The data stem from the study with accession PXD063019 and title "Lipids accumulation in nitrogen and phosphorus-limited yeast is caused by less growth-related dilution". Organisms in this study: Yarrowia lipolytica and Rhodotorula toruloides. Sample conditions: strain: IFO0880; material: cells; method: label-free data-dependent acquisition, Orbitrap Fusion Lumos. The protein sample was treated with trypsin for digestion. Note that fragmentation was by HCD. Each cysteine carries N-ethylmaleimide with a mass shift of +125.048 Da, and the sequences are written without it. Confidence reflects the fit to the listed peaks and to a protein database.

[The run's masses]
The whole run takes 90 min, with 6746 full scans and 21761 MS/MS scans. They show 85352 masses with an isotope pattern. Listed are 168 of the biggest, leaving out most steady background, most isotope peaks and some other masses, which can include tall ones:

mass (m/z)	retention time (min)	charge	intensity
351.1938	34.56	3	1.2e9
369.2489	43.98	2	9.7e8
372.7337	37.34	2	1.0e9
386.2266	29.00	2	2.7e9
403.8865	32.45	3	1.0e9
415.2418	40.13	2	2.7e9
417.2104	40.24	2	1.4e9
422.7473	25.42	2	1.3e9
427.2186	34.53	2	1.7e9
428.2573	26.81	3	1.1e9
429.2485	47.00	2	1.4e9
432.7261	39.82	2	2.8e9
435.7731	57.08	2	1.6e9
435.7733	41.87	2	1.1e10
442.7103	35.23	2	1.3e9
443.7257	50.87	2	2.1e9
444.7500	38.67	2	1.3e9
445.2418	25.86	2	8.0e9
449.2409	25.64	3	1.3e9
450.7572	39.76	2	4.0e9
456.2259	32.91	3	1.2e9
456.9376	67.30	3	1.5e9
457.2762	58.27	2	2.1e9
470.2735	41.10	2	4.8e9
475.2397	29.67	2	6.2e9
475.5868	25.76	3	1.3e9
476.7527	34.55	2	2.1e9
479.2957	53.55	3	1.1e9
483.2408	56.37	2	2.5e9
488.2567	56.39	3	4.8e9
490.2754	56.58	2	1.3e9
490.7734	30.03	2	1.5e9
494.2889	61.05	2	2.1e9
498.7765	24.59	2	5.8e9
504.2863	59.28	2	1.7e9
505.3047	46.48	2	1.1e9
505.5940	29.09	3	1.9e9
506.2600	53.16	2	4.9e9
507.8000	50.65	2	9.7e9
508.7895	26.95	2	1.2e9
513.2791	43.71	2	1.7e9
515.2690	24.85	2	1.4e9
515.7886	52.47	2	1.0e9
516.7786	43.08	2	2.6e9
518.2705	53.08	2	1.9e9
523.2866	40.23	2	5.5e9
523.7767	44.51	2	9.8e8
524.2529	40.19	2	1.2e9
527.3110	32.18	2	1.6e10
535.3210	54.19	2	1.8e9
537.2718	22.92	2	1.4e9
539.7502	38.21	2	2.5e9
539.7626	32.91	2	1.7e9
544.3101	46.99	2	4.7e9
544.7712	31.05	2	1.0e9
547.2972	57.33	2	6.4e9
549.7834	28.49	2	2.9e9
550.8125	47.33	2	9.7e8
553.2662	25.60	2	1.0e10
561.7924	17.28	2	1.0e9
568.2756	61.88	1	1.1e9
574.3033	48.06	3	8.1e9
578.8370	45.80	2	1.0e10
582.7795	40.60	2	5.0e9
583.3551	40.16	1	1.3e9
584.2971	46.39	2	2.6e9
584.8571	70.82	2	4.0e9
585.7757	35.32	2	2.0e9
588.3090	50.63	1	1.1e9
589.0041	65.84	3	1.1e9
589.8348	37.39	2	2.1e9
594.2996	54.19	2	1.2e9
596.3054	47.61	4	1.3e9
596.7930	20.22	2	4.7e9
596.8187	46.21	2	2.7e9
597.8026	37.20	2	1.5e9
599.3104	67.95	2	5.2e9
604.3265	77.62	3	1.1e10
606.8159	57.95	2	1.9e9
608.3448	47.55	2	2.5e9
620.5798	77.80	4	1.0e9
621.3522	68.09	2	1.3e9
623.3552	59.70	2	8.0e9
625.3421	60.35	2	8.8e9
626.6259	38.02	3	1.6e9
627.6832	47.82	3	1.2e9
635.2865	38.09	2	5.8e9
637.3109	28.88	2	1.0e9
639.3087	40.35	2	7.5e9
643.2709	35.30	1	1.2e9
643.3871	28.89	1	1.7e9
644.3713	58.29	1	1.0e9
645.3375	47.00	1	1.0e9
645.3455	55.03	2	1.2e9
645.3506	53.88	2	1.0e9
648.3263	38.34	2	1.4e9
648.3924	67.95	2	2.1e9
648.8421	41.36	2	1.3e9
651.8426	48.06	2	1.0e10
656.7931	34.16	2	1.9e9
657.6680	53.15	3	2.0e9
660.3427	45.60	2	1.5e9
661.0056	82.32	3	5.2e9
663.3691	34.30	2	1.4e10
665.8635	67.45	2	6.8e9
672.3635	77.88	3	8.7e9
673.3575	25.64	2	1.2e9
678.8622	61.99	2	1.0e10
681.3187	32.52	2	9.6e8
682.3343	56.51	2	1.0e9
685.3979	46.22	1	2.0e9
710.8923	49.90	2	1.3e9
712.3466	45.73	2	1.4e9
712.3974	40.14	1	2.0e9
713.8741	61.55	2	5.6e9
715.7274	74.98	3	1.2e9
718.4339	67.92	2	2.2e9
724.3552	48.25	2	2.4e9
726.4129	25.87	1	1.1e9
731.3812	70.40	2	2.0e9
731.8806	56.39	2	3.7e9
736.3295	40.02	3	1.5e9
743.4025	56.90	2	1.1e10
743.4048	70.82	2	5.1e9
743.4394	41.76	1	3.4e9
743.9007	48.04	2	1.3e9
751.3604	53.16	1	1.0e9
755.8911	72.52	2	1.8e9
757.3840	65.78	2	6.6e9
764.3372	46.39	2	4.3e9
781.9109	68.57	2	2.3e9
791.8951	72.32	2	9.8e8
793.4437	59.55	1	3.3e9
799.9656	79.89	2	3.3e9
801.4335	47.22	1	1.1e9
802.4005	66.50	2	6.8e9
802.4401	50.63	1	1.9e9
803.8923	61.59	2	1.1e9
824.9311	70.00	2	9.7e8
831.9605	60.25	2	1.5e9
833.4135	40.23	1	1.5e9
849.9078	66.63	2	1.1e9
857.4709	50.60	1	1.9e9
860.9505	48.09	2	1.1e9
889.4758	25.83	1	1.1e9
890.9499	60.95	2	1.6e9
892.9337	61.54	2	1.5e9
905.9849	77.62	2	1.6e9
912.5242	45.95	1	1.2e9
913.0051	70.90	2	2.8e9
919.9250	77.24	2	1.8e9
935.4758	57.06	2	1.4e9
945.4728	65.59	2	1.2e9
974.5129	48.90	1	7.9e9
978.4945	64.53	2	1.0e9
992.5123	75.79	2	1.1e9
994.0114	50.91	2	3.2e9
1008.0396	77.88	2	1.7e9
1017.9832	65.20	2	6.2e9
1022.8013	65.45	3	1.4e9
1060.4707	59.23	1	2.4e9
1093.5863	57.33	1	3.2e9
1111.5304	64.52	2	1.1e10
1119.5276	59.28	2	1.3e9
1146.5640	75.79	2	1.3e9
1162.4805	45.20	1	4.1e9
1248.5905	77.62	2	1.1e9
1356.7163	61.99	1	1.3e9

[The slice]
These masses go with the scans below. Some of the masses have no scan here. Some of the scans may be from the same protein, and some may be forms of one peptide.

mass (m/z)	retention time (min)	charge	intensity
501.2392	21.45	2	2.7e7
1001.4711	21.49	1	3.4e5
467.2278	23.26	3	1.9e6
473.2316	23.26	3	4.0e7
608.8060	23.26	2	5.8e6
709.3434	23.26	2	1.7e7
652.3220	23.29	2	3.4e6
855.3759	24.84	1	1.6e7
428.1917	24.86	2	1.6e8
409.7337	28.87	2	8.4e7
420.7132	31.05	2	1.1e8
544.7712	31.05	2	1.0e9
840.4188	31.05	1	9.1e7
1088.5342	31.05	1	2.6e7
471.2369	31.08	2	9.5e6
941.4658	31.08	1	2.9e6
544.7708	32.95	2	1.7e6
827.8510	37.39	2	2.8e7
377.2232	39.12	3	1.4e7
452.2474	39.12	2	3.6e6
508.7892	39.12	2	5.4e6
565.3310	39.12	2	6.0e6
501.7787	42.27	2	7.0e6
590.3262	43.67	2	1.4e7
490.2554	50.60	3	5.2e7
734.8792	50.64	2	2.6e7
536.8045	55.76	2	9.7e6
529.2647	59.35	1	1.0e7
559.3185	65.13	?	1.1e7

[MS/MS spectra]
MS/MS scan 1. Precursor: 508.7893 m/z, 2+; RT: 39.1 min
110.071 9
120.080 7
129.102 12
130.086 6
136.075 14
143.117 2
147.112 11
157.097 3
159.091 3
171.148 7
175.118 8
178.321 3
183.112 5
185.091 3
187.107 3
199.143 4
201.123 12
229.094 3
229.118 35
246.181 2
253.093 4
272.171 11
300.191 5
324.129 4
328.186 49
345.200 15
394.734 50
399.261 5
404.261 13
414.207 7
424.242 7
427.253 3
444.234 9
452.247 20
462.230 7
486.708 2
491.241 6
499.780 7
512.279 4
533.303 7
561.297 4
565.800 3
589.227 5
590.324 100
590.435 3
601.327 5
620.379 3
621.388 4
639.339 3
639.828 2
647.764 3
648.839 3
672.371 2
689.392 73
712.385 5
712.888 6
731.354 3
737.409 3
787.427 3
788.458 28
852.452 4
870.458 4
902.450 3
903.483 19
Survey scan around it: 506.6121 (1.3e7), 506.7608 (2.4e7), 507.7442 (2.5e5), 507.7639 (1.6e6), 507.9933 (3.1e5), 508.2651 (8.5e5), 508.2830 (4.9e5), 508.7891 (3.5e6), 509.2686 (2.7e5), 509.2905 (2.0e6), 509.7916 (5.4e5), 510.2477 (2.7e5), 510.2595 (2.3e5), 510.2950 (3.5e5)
Peptide call: LDVVGETRK (prob. 0.99)
Peaks accounted for:
129.102  y1-H2O
130.086  y1-NH3
147.112  y1
157.097  internal VG
171.148  internal VV-CO
199.143  internal VV
201.123  a2
229.118  b2
300.191  a3
328.186  b3
345.200  y6++
394.734  y7++
399.261  a4
404.261  y3
427.253  b4
452.247  y8++
499.780  p-H2O++
533.303  y4
590.324  y5
672.371  y6-NH3
689.392  y6
788.458  y7
852.452  b8-H2O
870.458  b8
903.483  y8

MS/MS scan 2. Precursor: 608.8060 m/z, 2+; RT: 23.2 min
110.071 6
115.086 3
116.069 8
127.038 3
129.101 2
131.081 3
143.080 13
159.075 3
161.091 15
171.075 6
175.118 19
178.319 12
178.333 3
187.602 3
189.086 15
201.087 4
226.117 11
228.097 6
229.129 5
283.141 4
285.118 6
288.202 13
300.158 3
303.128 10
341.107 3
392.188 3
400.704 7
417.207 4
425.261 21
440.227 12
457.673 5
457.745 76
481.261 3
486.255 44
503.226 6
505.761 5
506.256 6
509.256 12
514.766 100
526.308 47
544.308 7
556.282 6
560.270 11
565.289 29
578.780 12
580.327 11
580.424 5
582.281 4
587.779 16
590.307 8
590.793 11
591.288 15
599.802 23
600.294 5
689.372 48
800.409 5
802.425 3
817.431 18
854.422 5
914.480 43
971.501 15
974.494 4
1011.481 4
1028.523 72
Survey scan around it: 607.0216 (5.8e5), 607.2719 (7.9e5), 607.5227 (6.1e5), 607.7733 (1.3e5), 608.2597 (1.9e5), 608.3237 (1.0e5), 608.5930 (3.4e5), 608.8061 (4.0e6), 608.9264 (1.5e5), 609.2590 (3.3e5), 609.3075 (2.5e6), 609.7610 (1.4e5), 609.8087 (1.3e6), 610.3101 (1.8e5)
Peptide call: STGGPQYTHLR (prob. 0.99)
Peaks accounted for:
110.071  immonium H
131.081  internal TG-CO
159.075  internal TG
161.091  a2
171.075  b2-H2O
175.118  y1
189.086  b2
226.117  internal PQ
228.097  b3-H2O
283.141  internal GPQ
285.118  b4-H2O
288.202  y2
303.128  b4
400.704  y6-NH3++
425.261  y3
457.745  y7++
486.255  y8++
505.761  y9-H2O++
506.256  y9-NH3++
514.766  y9++
526.308  y4
556.282  y10-H2O++
565.289  y10++
599.802  p-H2O++
600.294  p-NH3++
689.372  y5
800.409  y6-NH3
817.431  y6
914.480  y7
971.501  y8
1028.523  y9

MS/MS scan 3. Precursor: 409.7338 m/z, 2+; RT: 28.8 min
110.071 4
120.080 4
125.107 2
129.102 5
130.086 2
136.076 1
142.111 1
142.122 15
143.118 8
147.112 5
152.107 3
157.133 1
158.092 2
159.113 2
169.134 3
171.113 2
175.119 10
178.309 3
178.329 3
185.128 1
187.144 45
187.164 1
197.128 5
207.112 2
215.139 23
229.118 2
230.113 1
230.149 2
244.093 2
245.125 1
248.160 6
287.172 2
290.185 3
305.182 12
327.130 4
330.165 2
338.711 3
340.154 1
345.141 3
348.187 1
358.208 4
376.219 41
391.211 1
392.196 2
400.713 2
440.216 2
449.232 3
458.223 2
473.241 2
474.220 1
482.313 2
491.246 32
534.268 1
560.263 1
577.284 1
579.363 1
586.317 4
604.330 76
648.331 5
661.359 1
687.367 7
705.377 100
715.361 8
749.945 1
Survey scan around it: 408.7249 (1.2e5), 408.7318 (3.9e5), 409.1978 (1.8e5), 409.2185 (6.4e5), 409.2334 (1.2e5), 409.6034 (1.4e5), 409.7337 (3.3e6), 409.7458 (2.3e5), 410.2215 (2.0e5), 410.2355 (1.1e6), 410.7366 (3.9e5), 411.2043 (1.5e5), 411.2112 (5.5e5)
Peptide call: ITIDAGTK (prob. 0.99)
Peaks accounted for:
129.102  y1-H2O
130.086  y1-NH3
147.112  y1
187.144  a2
197.128  b2-H2O
215.139  b2
229.118  internal ID
230.113  internal AGT
230.149  y2-H2O
244.093  internal DAG
248.160  y2
287.172  y3-H2O
305.182  y3
330.165  internal TID
345.141  internal DAGT
358.208  y4-H2O
376.219  y4
474.220  y5-NH3
491.246  y5
586.317  y6-H2O
604.330  y6
687.367  y7-H2O
705.377  y7

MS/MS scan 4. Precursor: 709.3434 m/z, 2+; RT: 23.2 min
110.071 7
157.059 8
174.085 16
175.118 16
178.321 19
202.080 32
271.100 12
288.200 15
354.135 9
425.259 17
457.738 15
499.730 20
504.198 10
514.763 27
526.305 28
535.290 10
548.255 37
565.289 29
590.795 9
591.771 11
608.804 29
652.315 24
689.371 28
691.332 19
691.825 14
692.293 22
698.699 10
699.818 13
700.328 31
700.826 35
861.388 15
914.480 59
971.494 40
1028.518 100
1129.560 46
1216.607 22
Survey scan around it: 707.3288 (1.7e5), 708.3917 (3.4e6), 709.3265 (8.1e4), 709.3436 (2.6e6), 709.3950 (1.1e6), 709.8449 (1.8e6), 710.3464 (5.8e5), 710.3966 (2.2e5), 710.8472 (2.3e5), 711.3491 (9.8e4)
Relative to scan 2, the neutral mass is about 201.07 Da heavier. The two peak together, so the shorter may have broken off the longer in the ion source. The peaks in common include scan 2's y4, y5, y7, y7++, y8, y9, y9++ and y10++. Shifted by that mass: scan 2's b4 to 504.198 (b6 here).
Peptide call: NSSTGGPQYTHLR (prob. 0.99)
Peaks accounted for:
110.071  immonium H
174.085  a2
175.118  y1
202.080  b2
271.100  b3-H2O
288.200  y2
425.259  y3
457.738  y7++
504.198  b6
514.763  y9++
526.305  y4
565.289  y10++
608.804  y11++
652.315  y12++
689.371  y5
700.328  p-H2O++
700.826  p-NH3++
914.480  y7
971.494  y8
1028.518  y9
1129.560  y10
1216.607  y11

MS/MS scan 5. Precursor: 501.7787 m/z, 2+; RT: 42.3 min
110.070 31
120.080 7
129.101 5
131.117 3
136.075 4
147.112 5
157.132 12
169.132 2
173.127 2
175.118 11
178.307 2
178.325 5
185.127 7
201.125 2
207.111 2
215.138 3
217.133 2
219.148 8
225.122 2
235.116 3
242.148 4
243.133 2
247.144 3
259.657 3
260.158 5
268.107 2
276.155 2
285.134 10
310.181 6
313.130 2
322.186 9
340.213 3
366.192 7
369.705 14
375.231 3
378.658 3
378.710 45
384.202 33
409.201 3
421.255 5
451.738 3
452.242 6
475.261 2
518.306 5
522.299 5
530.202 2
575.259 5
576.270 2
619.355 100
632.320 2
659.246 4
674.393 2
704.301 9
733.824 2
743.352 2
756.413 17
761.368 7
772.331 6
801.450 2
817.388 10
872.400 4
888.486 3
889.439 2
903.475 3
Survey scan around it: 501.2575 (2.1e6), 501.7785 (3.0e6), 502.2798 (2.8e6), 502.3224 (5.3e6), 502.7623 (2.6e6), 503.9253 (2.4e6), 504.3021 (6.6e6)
Peptide call: VFHPFTVR (prob. 0.99)
Peaks accounted for:
110.070  immonium H
120.080  immonium F
173.127  internal TV-CO
175.118  y1
201.125  internal TV
219.148  a2
235.116  internal HP
247.144  b2
285.134  internal FH
310.181  y5++
366.192  b3-H2O
369.705  y6-H2O++
375.231  y3
378.710  y6++
384.202  b3
452.242  y7++
522.299  y4
619.355  y5
756.413  y6
903.475  y7

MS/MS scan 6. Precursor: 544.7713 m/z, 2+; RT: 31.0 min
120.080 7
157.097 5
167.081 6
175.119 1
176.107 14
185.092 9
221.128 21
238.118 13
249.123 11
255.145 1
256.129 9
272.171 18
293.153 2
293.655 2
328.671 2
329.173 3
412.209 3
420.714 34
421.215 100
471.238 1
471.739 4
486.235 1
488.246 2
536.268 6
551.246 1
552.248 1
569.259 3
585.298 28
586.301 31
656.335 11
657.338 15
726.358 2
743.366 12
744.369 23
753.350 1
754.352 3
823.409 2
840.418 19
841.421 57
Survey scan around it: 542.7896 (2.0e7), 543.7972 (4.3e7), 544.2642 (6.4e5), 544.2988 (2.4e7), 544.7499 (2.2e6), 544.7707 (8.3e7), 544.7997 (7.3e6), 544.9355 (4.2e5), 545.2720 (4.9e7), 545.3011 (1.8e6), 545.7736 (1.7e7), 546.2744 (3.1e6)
Peptide call: FTPSAPSEPR (prob. 0.99)
Peaks accounted for:
120.080  immonium F
175.119  y1
221.128  a2
238.118  internal PSA-H2O
249.123  b2
255.145  y2-NH3
256.129  internal PSA
272.171  y2
293.153  y5++
328.671  y6++
420.714  y8++
471.238  y9++
486.235  b5-H2O
488.246  y4
569.259  internal PSAPSE
585.298  y5
656.335  y6
743.366  y7
840.418  y8

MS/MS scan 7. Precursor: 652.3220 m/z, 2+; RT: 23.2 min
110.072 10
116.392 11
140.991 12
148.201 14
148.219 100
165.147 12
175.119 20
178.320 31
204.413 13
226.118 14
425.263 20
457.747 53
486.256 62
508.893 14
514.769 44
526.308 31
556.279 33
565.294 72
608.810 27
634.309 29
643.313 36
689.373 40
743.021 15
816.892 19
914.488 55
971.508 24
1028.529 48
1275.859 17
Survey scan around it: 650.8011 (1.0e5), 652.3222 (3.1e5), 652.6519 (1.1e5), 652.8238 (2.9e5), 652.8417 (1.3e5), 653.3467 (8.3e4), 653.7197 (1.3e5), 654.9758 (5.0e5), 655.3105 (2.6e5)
Relative to scan 2, this peptide measures about 87.03 Da heavier. The peaks in common include scan 2's y5, y7, y7++, y8, y8++, y9, y9++ and y10++.
Peptide call: SSTGGPQYTHLR (prob. 0.99)
Peaks accounted for:
110.072  immonium H
175.119  y1
226.118  internal PQ
425.263  y3
457.747  y7++
486.256  y8++
514.769  y9++
526.308  y4
565.294  y10++
608.810  y11++
643.313  p-H2O++
689.373  y5
914.488  y7
971.508  y8
1028.529  y9

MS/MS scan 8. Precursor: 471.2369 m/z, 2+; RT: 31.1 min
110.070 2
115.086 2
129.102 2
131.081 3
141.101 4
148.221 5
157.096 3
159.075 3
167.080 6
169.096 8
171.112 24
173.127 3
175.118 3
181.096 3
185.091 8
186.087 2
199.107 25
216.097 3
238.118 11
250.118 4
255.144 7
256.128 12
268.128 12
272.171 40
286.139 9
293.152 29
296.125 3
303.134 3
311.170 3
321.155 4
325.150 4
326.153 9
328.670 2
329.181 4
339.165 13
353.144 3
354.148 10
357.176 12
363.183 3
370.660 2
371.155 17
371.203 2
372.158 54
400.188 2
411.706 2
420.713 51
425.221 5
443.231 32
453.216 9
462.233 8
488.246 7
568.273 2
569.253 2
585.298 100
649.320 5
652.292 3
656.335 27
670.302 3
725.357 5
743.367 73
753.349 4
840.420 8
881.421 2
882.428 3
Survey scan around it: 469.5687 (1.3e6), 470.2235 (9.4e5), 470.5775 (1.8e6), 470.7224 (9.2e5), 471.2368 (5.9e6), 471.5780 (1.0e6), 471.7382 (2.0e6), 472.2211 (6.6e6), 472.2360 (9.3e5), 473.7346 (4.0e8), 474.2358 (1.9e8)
Compared with scan 6, this peptide measures about 147.07 Da lighter. The two peak together, so the shorter may have broken off the longer in the ion source. Recurring here: that scan's y4, y5, y5++, y6, y6++, y7, y8 and y8++.
Peptide call: TPSAPSEPR (prob. 0.99)
Peaks accounted for:
131.081  internal SA-CO
141.101  internal AP-CO
157.096  internal PS-CO
159.075  internal SA
167.080  internal PS-H2O
169.096  internal AP
171.112  a2
175.118  y1
181.096  b2-H2O
185.091  internal PS
199.107  b2
238.118  internal PSA-H2O
255.144  y2-NH3
256.128  internal PSA
268.128  b3-H2O
272.171  y2
286.139  b3
293.152  y5++
328.670  y6++
329.181  a4
339.165  b4-H2O
357.176  b4
363.183  y7-H2O++
411.706  y8-H2O++
420.713  y8++
462.233  p-H2O++
488.246  y4
568.273  y5-NH3
569.253  internal PSAPSE
585.298  y5
652.292  b7-H2O
656.335  y6
670.302  b7
725.357  y7-H2O
743.367  y7
840.420  y8

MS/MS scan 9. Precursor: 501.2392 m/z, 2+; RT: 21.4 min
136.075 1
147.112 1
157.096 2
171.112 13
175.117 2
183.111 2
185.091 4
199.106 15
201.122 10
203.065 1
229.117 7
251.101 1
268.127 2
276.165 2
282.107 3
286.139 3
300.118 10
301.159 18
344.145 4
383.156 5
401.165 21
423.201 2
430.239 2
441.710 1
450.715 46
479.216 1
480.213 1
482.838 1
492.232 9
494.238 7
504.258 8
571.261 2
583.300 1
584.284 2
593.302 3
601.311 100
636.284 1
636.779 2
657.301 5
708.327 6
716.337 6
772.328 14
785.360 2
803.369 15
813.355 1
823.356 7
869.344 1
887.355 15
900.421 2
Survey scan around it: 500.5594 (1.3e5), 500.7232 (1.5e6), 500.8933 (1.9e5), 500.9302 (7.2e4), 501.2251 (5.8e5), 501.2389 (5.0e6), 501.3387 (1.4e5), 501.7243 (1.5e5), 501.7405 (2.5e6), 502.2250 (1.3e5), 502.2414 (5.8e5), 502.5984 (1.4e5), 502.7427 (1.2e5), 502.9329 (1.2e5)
Peptide call: TPSDPPMTR (prob. 0.99)
Peaks accounted for:
157.096  internal PS-CO
171.112  a2
175.117  y1
185.091  internal PS
199.106  b2
203.065  internal SD
268.127  b3-H2O
276.165  y2
282.107  internal PSD-H2O
286.139  b3
300.118  internal PSD
301.159  y5++
383.156  b4-H2O
401.165  b4
441.710  y8-H2O++
450.715  y8++
492.232  p-H2O++
504.258  y4
583.300  y5-H2O
584.284  y5-NH3
601.311  y5
716.337  y6
785.360  y7-H2O
803.369  y7
900.421  y8
Looks chimeric with: IDDYAM(ox)TR/2 at m/z 500.72, with b2 229.117, b3 344.145, y3 423.201, y4 494.238, y5 657.301, y6 772.328, y7 887.355

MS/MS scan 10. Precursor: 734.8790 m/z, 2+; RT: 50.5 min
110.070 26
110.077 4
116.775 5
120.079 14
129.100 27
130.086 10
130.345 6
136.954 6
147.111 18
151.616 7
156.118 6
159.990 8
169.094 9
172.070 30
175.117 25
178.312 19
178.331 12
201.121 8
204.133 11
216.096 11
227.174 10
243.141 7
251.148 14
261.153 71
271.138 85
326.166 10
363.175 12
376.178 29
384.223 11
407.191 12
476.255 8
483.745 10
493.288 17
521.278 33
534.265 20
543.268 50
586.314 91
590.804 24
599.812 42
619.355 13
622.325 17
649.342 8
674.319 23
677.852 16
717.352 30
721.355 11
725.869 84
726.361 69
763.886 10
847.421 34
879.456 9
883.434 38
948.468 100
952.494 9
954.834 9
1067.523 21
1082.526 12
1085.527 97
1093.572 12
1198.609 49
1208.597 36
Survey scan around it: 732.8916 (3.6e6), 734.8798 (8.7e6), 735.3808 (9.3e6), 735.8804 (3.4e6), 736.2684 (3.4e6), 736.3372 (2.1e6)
Peptide call: NGVLHTNFPLDGGK (prob. 0.99)
Peaks accounted for:
110.070  immonium H
120.079  immonium F
129.100  y1-H2O
130.086  y1-NH3
147.111  y1
172.070  b2
204.133  y2
216.096  internal TN
243.141  a3
251.148  internal LH
261.153  y3
271.138  b3
326.166  internal PLD
376.178  y4
384.223  b4
521.278  b5
534.265  y10-H2O++
543.268  y10++
586.314  y6
590.804  y11-H2O++
599.812  y11++
622.325  b6
649.342  y12++
677.852  y13++
725.869  p-H2O++
726.361  p-NH3++
847.421  y8
883.434  b8
948.468  y9
1067.523  y10-H2O
1085.527  y10
1093.572  b10
1198.609  y11
1208.597  b11

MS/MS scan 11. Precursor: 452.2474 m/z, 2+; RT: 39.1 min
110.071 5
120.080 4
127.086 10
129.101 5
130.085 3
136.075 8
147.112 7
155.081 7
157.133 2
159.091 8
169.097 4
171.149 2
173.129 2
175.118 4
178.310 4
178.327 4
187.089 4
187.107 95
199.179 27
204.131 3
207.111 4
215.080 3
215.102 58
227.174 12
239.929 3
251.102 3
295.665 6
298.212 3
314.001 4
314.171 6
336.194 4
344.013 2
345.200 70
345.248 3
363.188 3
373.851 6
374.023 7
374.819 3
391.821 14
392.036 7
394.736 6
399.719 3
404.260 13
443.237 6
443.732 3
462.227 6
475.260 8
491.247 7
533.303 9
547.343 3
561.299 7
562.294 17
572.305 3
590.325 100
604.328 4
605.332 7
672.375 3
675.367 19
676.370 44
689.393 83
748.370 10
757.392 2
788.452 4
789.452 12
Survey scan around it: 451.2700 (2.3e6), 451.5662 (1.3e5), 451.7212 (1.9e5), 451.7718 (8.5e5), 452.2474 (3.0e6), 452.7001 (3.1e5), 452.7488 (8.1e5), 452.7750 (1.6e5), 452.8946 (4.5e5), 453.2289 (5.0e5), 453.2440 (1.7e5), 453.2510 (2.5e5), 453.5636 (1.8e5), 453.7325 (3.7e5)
Against scan 1, this peptide measures about 113.08 Da lighter. The two peak together, so the shorter may have broken off the longer in the ion source. The peaks in common include scan 1's y1, y3, y4, y5, y6, y6++, y7 and y7++. Moved by the same mass: scan 1's b3 to 215.102 (b2 here), b4 to 314.171 (b3 here), b8 to 757.392 (b7 here).
Peptide call: DVVGETRK (prob. 0.99)
Peaks accounted for:
129.101  y1-H2O
130.085  y1-NH3
147.112  y1
187.107  a2
215.102  b2
295.665  y5++
314.171  b3
336.194  y6-H2O++
345.200  y6++
394.736  y7++
404.260  y3
443.237  p-H2O++
443.732  p-NH3++
533.303  y4
590.325  y5
672.375  y6-NH3
689.393  y6
757.392  b7
788.452  y7

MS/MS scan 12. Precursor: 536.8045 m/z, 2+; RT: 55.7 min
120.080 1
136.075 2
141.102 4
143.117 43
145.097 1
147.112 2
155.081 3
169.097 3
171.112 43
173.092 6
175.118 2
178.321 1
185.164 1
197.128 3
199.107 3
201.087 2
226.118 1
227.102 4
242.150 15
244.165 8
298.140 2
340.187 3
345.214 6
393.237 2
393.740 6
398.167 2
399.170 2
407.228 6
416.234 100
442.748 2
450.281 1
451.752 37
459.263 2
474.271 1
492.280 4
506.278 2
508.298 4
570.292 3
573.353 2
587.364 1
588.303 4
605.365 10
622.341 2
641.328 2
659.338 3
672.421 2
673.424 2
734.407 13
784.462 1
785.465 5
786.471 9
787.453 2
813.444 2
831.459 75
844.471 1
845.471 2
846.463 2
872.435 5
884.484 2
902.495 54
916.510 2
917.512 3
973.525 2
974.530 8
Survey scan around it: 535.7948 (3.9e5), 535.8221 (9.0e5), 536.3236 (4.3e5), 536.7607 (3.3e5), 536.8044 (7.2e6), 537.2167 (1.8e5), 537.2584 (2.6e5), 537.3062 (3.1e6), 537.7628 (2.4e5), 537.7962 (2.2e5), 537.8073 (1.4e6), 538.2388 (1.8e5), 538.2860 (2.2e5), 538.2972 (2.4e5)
Peptide call: AVAPELFTPK (prob. 0.99)
Peaks accounted for:
120.080  immonium F
141.102  internal AP-CO
143.117  a2
147.112  y1
169.097  internal AP
171.112  b2
199.107  internal TP
227.102  internal PE
242.150  b3
244.165  y2
298.140  internal APE
340.187  internal PEL
345.214  y3
407.228  y7-H2O++
416.234  y7++
442.748  y8-H2O++
451.752  y8++
459.263  internal LFTP
474.271  y4-H2O
492.280  y4
588.303  internal PELFT
605.365  y5
734.407  y6
813.444  y7-H2O
831.459  y7
884.484  y8-H2O
902.495  y8

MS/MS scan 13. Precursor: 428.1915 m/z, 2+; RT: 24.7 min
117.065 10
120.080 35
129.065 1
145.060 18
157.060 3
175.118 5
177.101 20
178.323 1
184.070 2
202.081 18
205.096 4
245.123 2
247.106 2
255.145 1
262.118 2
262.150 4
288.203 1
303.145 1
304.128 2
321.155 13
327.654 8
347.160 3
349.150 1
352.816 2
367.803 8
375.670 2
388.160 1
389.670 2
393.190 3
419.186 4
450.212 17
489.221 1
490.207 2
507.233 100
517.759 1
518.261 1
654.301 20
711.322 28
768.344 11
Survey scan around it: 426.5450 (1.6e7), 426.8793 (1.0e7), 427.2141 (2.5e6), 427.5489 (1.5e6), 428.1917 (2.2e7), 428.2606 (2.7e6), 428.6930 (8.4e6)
Peptide call: SGGFGGMSR (prob. 0.99)
Peaks accounted for:
117.065  a2
120.080  immonium F
145.060  b2
175.118  y1
177.101  internal GF-CO
184.070  b3-H2O
202.081  b3
205.096  internal GF
245.123  y2-NH3
262.118  internal GGF
262.150  y2
321.155  a4
327.654  y6++
347.160  y7-H2O++
349.150  b4
375.670  y8-H2O++
388.160  b5-H2O
393.190  y3
419.186  p-H2O++
450.212  y4
489.221  y5-H2O
490.207  y5-NH3
507.233  y5
654.301  y6
711.322  y7
768.344  y8

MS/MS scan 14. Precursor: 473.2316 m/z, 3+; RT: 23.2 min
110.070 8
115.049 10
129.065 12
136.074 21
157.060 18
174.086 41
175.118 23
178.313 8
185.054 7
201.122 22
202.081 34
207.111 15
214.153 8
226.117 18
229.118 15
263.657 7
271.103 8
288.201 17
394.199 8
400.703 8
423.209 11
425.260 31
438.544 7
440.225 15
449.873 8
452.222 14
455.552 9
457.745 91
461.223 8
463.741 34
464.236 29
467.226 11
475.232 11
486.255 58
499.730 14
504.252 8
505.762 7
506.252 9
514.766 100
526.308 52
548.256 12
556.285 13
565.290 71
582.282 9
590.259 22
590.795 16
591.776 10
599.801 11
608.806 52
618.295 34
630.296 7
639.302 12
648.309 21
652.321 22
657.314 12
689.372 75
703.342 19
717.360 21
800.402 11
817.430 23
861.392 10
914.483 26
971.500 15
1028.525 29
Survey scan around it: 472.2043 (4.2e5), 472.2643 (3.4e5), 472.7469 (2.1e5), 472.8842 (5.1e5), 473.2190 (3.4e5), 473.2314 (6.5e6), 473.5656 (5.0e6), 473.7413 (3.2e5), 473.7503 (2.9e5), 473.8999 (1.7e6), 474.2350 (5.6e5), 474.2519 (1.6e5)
Same neutral mass as scan 4, in a different charge state and at about the same time. Recurring here: that scan's y7, y7++, y8, y9, y9++, y10++, y11++ and y12++.
Peptide call: NSSTGGPQYTHLR (prob. 0.99)
Peaks accounted for:
110.070  immonium H
115.049  internal GG
136.074  immonium Y
174.086  a2
175.118  y1
185.054  b2-NH3
202.081  b2
226.117  internal PQ
263.657  y4++
271.103  b3-H2O
288.201  y2
400.703  y6-NH3++
425.260  y3
457.745  y7++
467.226  p-H2O+++
486.255  y8++
505.762  y9-H2O++
506.252  y9-NH3++
514.766  y9++
526.308  y4
556.285  y10-H2O++
565.290  y10++
599.801  y11-H2O++
608.806  y11++
652.321  y12++
689.372  y5
800.402  y6-NH3
817.430  y6
914.483  y7
971.500  y8
1028.525  y9

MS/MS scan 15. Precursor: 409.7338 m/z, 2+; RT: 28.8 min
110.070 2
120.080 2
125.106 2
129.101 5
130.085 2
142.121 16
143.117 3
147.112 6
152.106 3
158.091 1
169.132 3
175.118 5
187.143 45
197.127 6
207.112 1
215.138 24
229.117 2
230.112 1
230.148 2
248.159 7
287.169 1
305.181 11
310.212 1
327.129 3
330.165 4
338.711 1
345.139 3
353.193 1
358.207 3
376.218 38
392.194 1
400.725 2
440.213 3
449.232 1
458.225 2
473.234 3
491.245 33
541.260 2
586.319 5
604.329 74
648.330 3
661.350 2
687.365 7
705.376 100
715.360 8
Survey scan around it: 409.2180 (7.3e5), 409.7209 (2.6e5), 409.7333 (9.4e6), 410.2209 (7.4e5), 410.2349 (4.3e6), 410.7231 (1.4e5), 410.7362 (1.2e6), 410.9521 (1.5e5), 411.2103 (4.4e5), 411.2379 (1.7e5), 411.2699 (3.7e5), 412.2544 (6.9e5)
The same precursor as scan 3 and at about the same time. Shared peaks include scan 3's b2, y1, y2, y3, y4, y5, y6 and y7.
Peptide call: ITIDAGTK (prob. 0.99)
Peaks accounted for:
129.101  y1-H2O
130.085  y1-NH3
147.112  y1
187.143  a2
197.127  b2-H2O
215.138  b2
229.117  internal ID
230.112  internal AGT
230.148  y2-H2O
248.159  y2
287.169  y3-H2O
305.181  y3
310.212  b3-H2O
330.165  internal TID
345.139  internal DAGT
353.193  y7++
358.207  y4-H2O
376.218  y4
400.725  p-H2O++
473.234  y5-H2O
491.245  y5
586.319  y6-H2O
604.329  y6
687.365  y7-H2O
705.376  y7

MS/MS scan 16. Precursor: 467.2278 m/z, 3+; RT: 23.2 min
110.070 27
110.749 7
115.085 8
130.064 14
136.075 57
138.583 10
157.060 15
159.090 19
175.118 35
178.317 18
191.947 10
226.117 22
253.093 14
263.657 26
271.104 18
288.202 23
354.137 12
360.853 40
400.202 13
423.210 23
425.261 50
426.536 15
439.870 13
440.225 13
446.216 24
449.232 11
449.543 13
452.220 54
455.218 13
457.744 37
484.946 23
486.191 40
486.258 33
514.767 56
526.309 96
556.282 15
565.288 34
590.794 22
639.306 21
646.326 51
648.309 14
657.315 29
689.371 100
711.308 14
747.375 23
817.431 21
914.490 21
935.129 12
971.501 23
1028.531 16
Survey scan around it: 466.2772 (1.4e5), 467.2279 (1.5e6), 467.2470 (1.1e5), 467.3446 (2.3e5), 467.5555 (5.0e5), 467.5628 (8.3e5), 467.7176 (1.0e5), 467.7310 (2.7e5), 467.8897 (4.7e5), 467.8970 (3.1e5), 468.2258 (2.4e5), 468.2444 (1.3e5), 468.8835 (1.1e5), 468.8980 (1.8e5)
Peptide call: NS(-h2o)STGGPQYTHLR (prob. 0.35); else NSS(-h2o)TGGPQYTHLR (prob. 0.35); else NSST(-h2o)GGPQYTHLR (prob. 0.20)
Peaks accounted for (best match):
110.070  immonium H
136.075  immonium Y
157.060  internal S(-h2o)S
175.118  y1
226.117  internal PQ
253.093  b3-H2O
263.657  y4++
271.104  b3
288.202  y2
354.137  b4-H2O
425.261  y3
449.232  y7-NH3++
457.744  y7++
486.191  b6
486.258  y8++
514.767  y9++
526.309  y4
556.282  y10-H2O++
565.288  y10++
689.371  y5
711.308  b8
817.431  y6
914.490  y7
971.501  y8
1028.531  y9

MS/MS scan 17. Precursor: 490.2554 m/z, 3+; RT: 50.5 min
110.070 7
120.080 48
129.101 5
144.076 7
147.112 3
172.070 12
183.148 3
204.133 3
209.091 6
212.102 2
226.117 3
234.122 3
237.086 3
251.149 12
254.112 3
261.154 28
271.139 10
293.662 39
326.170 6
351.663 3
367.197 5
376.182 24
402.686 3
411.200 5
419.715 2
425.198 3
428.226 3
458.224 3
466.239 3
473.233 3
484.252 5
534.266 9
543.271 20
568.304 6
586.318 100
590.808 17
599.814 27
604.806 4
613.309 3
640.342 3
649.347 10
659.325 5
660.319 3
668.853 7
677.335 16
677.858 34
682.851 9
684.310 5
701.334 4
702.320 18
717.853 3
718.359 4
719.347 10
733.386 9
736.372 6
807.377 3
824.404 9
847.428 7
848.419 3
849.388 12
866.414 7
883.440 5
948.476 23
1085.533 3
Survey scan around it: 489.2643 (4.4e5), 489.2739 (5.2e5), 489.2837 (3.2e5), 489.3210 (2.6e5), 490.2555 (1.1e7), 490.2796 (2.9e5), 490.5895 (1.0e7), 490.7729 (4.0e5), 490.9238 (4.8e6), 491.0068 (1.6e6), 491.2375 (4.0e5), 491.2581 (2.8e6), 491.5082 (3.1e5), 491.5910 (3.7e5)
The same neutral mass as scan 10, in a different charge state and at about the same time. Shared peaks include scan 10's y6, y8, y9, y10, y10++, y11++, y12++ and y13++.
Peptide call: NGVLHTNFPLDGGK (prob. 0.99)
Peaks accounted for:
110.070  immonium H
120.080  immonium F
129.101  y1-H2O
144.076  a2
147.112  y1
172.070  b2
204.133  y2
251.149  internal LH
254.112  b3-NH3
261.154  y3
271.139  b3
293.662  y6++
326.170  internal PLD
367.197  y7++
376.182  y4
466.239  internal LHTN
484.252  p-H2O+++
534.266  y10-H2O++
543.271  y10++
568.304  y6-H2O
586.318  y6
590.808  y11-H2O++
599.814  y11++
604.806  b11++
640.342  y12-H2O++
649.347  y12++
668.853  y13-H2O++
677.858  y13++
718.359  b7-H2O
719.347  b7-NH3
733.386  y7
736.372  b7
847.428  y8
866.414  b8-NH3
883.440  b8
948.476  y9
1085.533  y10

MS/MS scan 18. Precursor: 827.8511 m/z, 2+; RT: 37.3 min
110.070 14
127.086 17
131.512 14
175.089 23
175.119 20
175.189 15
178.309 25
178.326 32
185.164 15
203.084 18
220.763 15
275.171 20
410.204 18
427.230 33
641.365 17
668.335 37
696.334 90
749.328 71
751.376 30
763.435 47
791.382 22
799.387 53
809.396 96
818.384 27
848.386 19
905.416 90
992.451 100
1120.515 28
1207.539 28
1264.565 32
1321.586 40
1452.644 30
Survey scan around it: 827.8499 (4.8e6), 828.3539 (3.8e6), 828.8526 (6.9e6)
Peptide call: AMMGGSQSGVGMDEAAR (prob. 0.99)
Peaks accounted for:
175.089  a2
175.119  y1
203.084  b2
749.328  y7
848.386  y8
905.416  y9
992.451  y10
1120.515  y11
1207.539  y12
1264.565  y13
1321.586  y14
1452.644  y15

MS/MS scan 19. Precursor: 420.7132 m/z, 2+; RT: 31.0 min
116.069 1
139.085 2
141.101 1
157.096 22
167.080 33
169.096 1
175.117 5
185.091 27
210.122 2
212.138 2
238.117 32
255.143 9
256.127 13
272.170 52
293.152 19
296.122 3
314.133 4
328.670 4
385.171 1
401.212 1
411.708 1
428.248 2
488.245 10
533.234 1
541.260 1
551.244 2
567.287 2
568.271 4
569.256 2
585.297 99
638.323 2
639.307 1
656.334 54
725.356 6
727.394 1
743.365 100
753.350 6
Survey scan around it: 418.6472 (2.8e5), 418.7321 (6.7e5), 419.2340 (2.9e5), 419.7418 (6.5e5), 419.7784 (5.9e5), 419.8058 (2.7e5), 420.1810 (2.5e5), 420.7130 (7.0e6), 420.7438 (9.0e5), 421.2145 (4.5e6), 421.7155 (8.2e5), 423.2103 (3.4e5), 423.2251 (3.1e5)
Compared with scan 8, the neutral mass is about 101.05 Da lighter. The two peak together, so the shorter may have broken off the longer in the ion source. The peaks in common include that scan's y1, y2, y4, y5, y5++, y6, y6++ and y7. Moved by the same mass: scan 8's b3 to 185.091 (b2 here), b4 to 256.127 (b3 here), b7 to 569.256 (b6 here).
Peptide call: PSAPSEPR (prob. 0.99)
Peaks accounted for:
141.101  internal AP-CO
157.096  a2
167.080  b2-H2O
169.096  internal AP
175.117  y1
185.091  b2
238.117  b3-H2O
255.143  y2-NH3
256.127  b3
272.170  y2
293.152  y5++
296.122  internal PSE-H2O
314.133  internal PSE
328.670  y6++
385.171  internal APSE
401.212  y3
411.708  p-H2O++
488.245  y4
541.260  a6
551.244  b6-H2O
567.287  y5-H2O
568.271  y5-NH3
569.256  b6
585.297  y5
638.323  y6-H2O
639.307  y6-NH3
656.334  y6
725.356  y7-H2O
743.365  y7

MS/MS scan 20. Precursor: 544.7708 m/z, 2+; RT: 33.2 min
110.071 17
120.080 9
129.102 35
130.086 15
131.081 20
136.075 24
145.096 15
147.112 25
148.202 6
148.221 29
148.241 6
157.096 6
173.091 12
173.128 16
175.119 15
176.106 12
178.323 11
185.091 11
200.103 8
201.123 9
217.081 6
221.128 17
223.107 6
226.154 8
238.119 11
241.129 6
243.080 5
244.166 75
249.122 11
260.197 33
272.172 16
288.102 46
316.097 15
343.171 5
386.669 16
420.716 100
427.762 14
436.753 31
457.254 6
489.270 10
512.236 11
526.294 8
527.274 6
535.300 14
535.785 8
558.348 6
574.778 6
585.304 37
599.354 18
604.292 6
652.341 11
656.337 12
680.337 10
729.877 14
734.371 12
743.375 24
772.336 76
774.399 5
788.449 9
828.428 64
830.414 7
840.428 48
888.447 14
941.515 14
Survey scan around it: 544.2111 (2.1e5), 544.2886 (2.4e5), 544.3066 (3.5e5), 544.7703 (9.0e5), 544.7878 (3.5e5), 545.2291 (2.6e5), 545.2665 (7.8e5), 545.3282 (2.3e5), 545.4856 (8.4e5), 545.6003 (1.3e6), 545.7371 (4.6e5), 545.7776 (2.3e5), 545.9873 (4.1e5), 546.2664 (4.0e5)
The same precursor as scan 6, but 2 min later. Shared peaks include that scan's b2, y1, y2, y5, y6, y7, y8 and y8++.
Peptide call: FTPSAPSEPR (prob. 0.99)
Peaks accounted for:
120.080  immonium F
175.119  y1
221.128  a2
249.122  b2
272.172  y2
420.716  y8++
585.304  y5
656.337  y6
743.375  y7
840.428  y8

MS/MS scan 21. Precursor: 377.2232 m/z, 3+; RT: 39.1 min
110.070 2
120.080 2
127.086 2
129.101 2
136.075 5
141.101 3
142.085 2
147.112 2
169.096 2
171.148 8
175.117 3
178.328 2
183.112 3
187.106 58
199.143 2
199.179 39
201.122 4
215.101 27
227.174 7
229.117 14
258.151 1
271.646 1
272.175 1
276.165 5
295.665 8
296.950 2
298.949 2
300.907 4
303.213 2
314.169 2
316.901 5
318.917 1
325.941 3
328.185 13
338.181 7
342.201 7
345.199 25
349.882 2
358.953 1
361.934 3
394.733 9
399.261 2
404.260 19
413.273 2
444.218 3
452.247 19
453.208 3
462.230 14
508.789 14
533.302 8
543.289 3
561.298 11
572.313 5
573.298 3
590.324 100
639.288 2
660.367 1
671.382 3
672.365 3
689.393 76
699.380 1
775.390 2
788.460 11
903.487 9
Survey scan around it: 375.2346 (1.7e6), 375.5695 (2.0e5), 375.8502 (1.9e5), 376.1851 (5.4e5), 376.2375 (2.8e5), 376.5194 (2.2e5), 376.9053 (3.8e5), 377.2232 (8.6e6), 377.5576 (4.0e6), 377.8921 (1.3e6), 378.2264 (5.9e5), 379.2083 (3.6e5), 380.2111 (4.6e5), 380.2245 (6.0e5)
Against scan 1, the neutral mass is about 113.08 Da heavier. The two peak together, so the shorter may have broken off the longer in the ion source. Shared peaks include scan 1's y4, y5, y6, y6++, y7, y7++, y8 and y8++. Moved by the same mass: scan 1's b2 to 342.201 (b3 here).
Peptide call: LLDVVGETRK (prob. 0.99)
Peaks accounted for:
129.101  y1-H2O
147.112  y1
171.148  internal VV-CO
187.106  internal DV-CO
199.143  internal VV
199.179  a2
201.122  internal LD-CO
215.101  internal DV
227.174  b2
229.117  internal LD
258.151  y4-H2O++
295.665  y5++
303.213  y2
314.169  internal DVV
328.185  internal LDV
342.201  b3
345.199  y6++
394.733  y7++
404.260  y3
444.218  internal GETR
452.247  y8++
508.789  y9++
533.302  y4
572.313  y5-H2O
573.298  y5-NH3
590.324  y5
671.382  y6-H2O
672.365  y6-NH3
689.393  y6
788.460  y7
903.487  y8

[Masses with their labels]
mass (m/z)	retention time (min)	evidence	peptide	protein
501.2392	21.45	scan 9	TPSDPPMTR	BY PROTMAP: gi|472581792|gb|EMS19507.1| translation initiation factor eIF-4B [Rhodosporidium toruloides NP11] gi|647402528|emb|CDR48761.1| RHTO0S20e00826g1_1 [Rhodosporidium toruloides] (A0A0K3CMK3)
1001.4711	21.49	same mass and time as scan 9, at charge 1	TPSDPPMTR	BY PROTMAP: gi|472581792|gb|EMS19507.1| translation initiation factor eIF-4B [Rhodosporidium toruloides NP11] gi|647402528|emb|CDR48761.1| RHTO0S20e00826g1_1 [Rhodosporidium toruloides] (A0A0K3CMK3)
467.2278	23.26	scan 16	NS(-h2o)STGGPQYTHLR (site uncertain)	Inositolphosphorylceramide synthase subunit Kei1-domain containing protein (A0A2T0AI59)
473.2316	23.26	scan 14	NSSTGGPQYTHLR	Inositolphosphorylceramide synthase subunit Kei1-domain containing protein (A0A2T0AI59)
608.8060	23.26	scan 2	STGGPQYTHLR	Inositolphosphorylceramide synthase subunit Kei1-domain containing protein (A0A2T0AI59)
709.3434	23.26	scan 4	NSSTGGPQYTHLR	Inositolphosphorylceramide synthase subunit Kei1-domain containing protein (A0A2T0AI59)
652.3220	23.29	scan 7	SSTGGPQYTHLR	Inositolphosphorylceramide synthase subunit Kei1-domain containing protein (A0A2T0AI59)
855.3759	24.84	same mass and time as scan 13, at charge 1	SGGFGGMSR	BY PROTMAP: gi|472581792|gb|EMS19507.1| translation initiation factor eIF-4B [Rhodosporidium toruloides NP11] gi|647402528|emb|CDR48761.1| RHTO0S20e00826g1_1 [Rhodosporidium toruloides] (A0A0K3CMK3)
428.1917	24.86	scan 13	SGGFGGMSR	BY PROTMAP: gi|472581792|gb|EMS19507.1| translation initiation factor eIF-4B [Rhodosporidium toruloides NP11] gi|647402528|emb|CDR48761.1| RHTO0S20e00826g1_1 [Rhodosporidium toruloides] (A0A0K3CMK3)
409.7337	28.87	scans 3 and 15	ITIDAGTK	Glycogen debranching enzyme (A0A0K3C9R9)
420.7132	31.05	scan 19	PSAPSEPR	BY PROTMAP: gi|472581792|gb|EMS19507.1| translation initiation factor eIF-4B [Rhodosporidium toruloides NP11] gi|647402528|emb|CDR48761.1| RHTO0S20e00826g1_1 [Rhodosporidium toruloides] (A0A0K3CMK3)
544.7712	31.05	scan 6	FTPSAPSEPR	BY PROTMAP: gi|472581792|gb|EMS19507.1| translation initiation factor eIF-4B [Rhodosporidium toruloides NP11] gi|647402528|emb|CDR48761.1| RHTO0S20e00826g1_1 [Rhodosporidium toruloides] (A0A0K3CMK3)
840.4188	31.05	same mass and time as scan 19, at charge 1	PSAPSEPR	BY PROTMAP: gi|472581792|gb|EMS19507.1| translation initiation factor eIF-4B [Rhodosporidium toruloides NP11] gi|647402528|emb|CDR48761.1| RHTO0S20e00826g1_1 [Rhodosporidium toruloides] (A0A0K3CMK3)
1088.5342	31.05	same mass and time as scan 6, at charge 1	FTPSAPSEPR	BY PROTMAP: gi|472581792|gb|EMS19507.1| translation initiation factor eIF-4B [Rhodosporidium toruloides NP11] gi|647402528|emb|CDR48761.1| RHTO0S20e00826g1_1 [Rhodosporidium toruloides] (A0A0K3CMK3)
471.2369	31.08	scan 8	TPSAPSEPR	BY PROTMAP: gi|472581792|gb|EMS19507.1| translation initiation factor eIF-4B [Rhodosporidium toruloides NP11] gi|647402528|emb|CDR48761.1| RHTO0S20e00826g1_1 [Rhodosporidium toruloides] (A0A0K3CMK3)
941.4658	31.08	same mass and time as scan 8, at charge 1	TPSAPSEPR	BY PROTMAP: gi|472581792|gb|EMS19507.1| translation initiation factor eIF-4B [Rhodosporidium toruloides NP11] gi|647402528|emb|CDR48761.1| RHTO0S20e00826g1_1 [Rhodosporidium toruloides] (A0A0K3CMK3)
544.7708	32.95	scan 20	FTPSAPSEPR	BY PROTMAP: gi|472581792|gb|EMS19507.1| translation initiation factor eIF-4B [Rhodosporidium toruloides NP11] gi|647402528|emb|CDR48761.1| RHTO0S20e00826g1_1 [Rhodosporidium toruloides] (A0A0K3CMK3)
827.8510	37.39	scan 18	AMMGGSQSGVGMDEAAR	Inositolphosphorylceramide synthase subunit Kei1-domain containing protein (A0A2T0AI59)
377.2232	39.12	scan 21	LLDVVGETRK	Glycogen debranching enzyme (A0A0K3C9R9)
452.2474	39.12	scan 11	DVVGETRK	Glycogen debranching enzyme (A0A0K3C9R9)
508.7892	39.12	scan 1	LDVVGETRK	Glycogen debranching enzyme (A0A0K3C9R9)
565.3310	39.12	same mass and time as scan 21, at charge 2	LLDVVGETRK	Glycogen debranching enzyme (A0A0K3C9R9)
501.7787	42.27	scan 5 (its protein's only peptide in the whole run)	VFHPFTVR	BY PROTMAP: gi|472587780|gb|EMS25276.1| chromatin assembly factor 1 subunit A [Rhodosporidium toruloides NP11] gi|647398840|emb|CDR43074.1| RHTO0S07e07866g1_1 [Rhodosporidium toruloides] (A0A0K3CLD5) (rests on one peptide)
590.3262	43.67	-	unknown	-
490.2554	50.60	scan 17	NGVLHTNFPLDGGK	Glycogen debranching enzyme (A0A0K3C9R9)
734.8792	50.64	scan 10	NGVLHTNFPLDGGK	Glycogen debranching enzyme (A0A0K3C9R9)
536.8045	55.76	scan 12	AVAPELFTPK	Glycogen debranching enzyme (A0A0K3C9R9)
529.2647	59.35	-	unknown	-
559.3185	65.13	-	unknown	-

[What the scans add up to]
- Scans 1, 3, 10, 11, 12, 15, 17 and 21: 6 peptides of Glycogen debranching enzyme (FGENESH: predicted gene_2.643, A0A0K3C9R9). These scans cover residues 80-87, 91-104, 773-782 and 1439-1448 of its 1598 residues.
- Scans 2, 4, 7, 14, 16 and 18: 4 peptides of Inositolphosphorylceramide synthase subunit Kei1-domain containing protein (AAT19DRAFT_8747, A0A2T0AI59). These scans cover residues 228-244 and 325-337 of its 479 residues.
- Scans 6, 8, 9, 13, 19 and 20: 5 peptides of BY PROTMAP: gi|472581792|gb|EMS19507.1| translation initiation factor eIF-4B [Rhodosporidium toruloides NP11] gi|647402528|emb|CDR48761.1| RHTO0S20e00826g1_1 [Rhodosporidium toruloides] (FGENESH: predicted gene_15.31, A0A0K3CMK3). These scans cover residues 196-204, 230-239 and 334-342 of its 501 residues.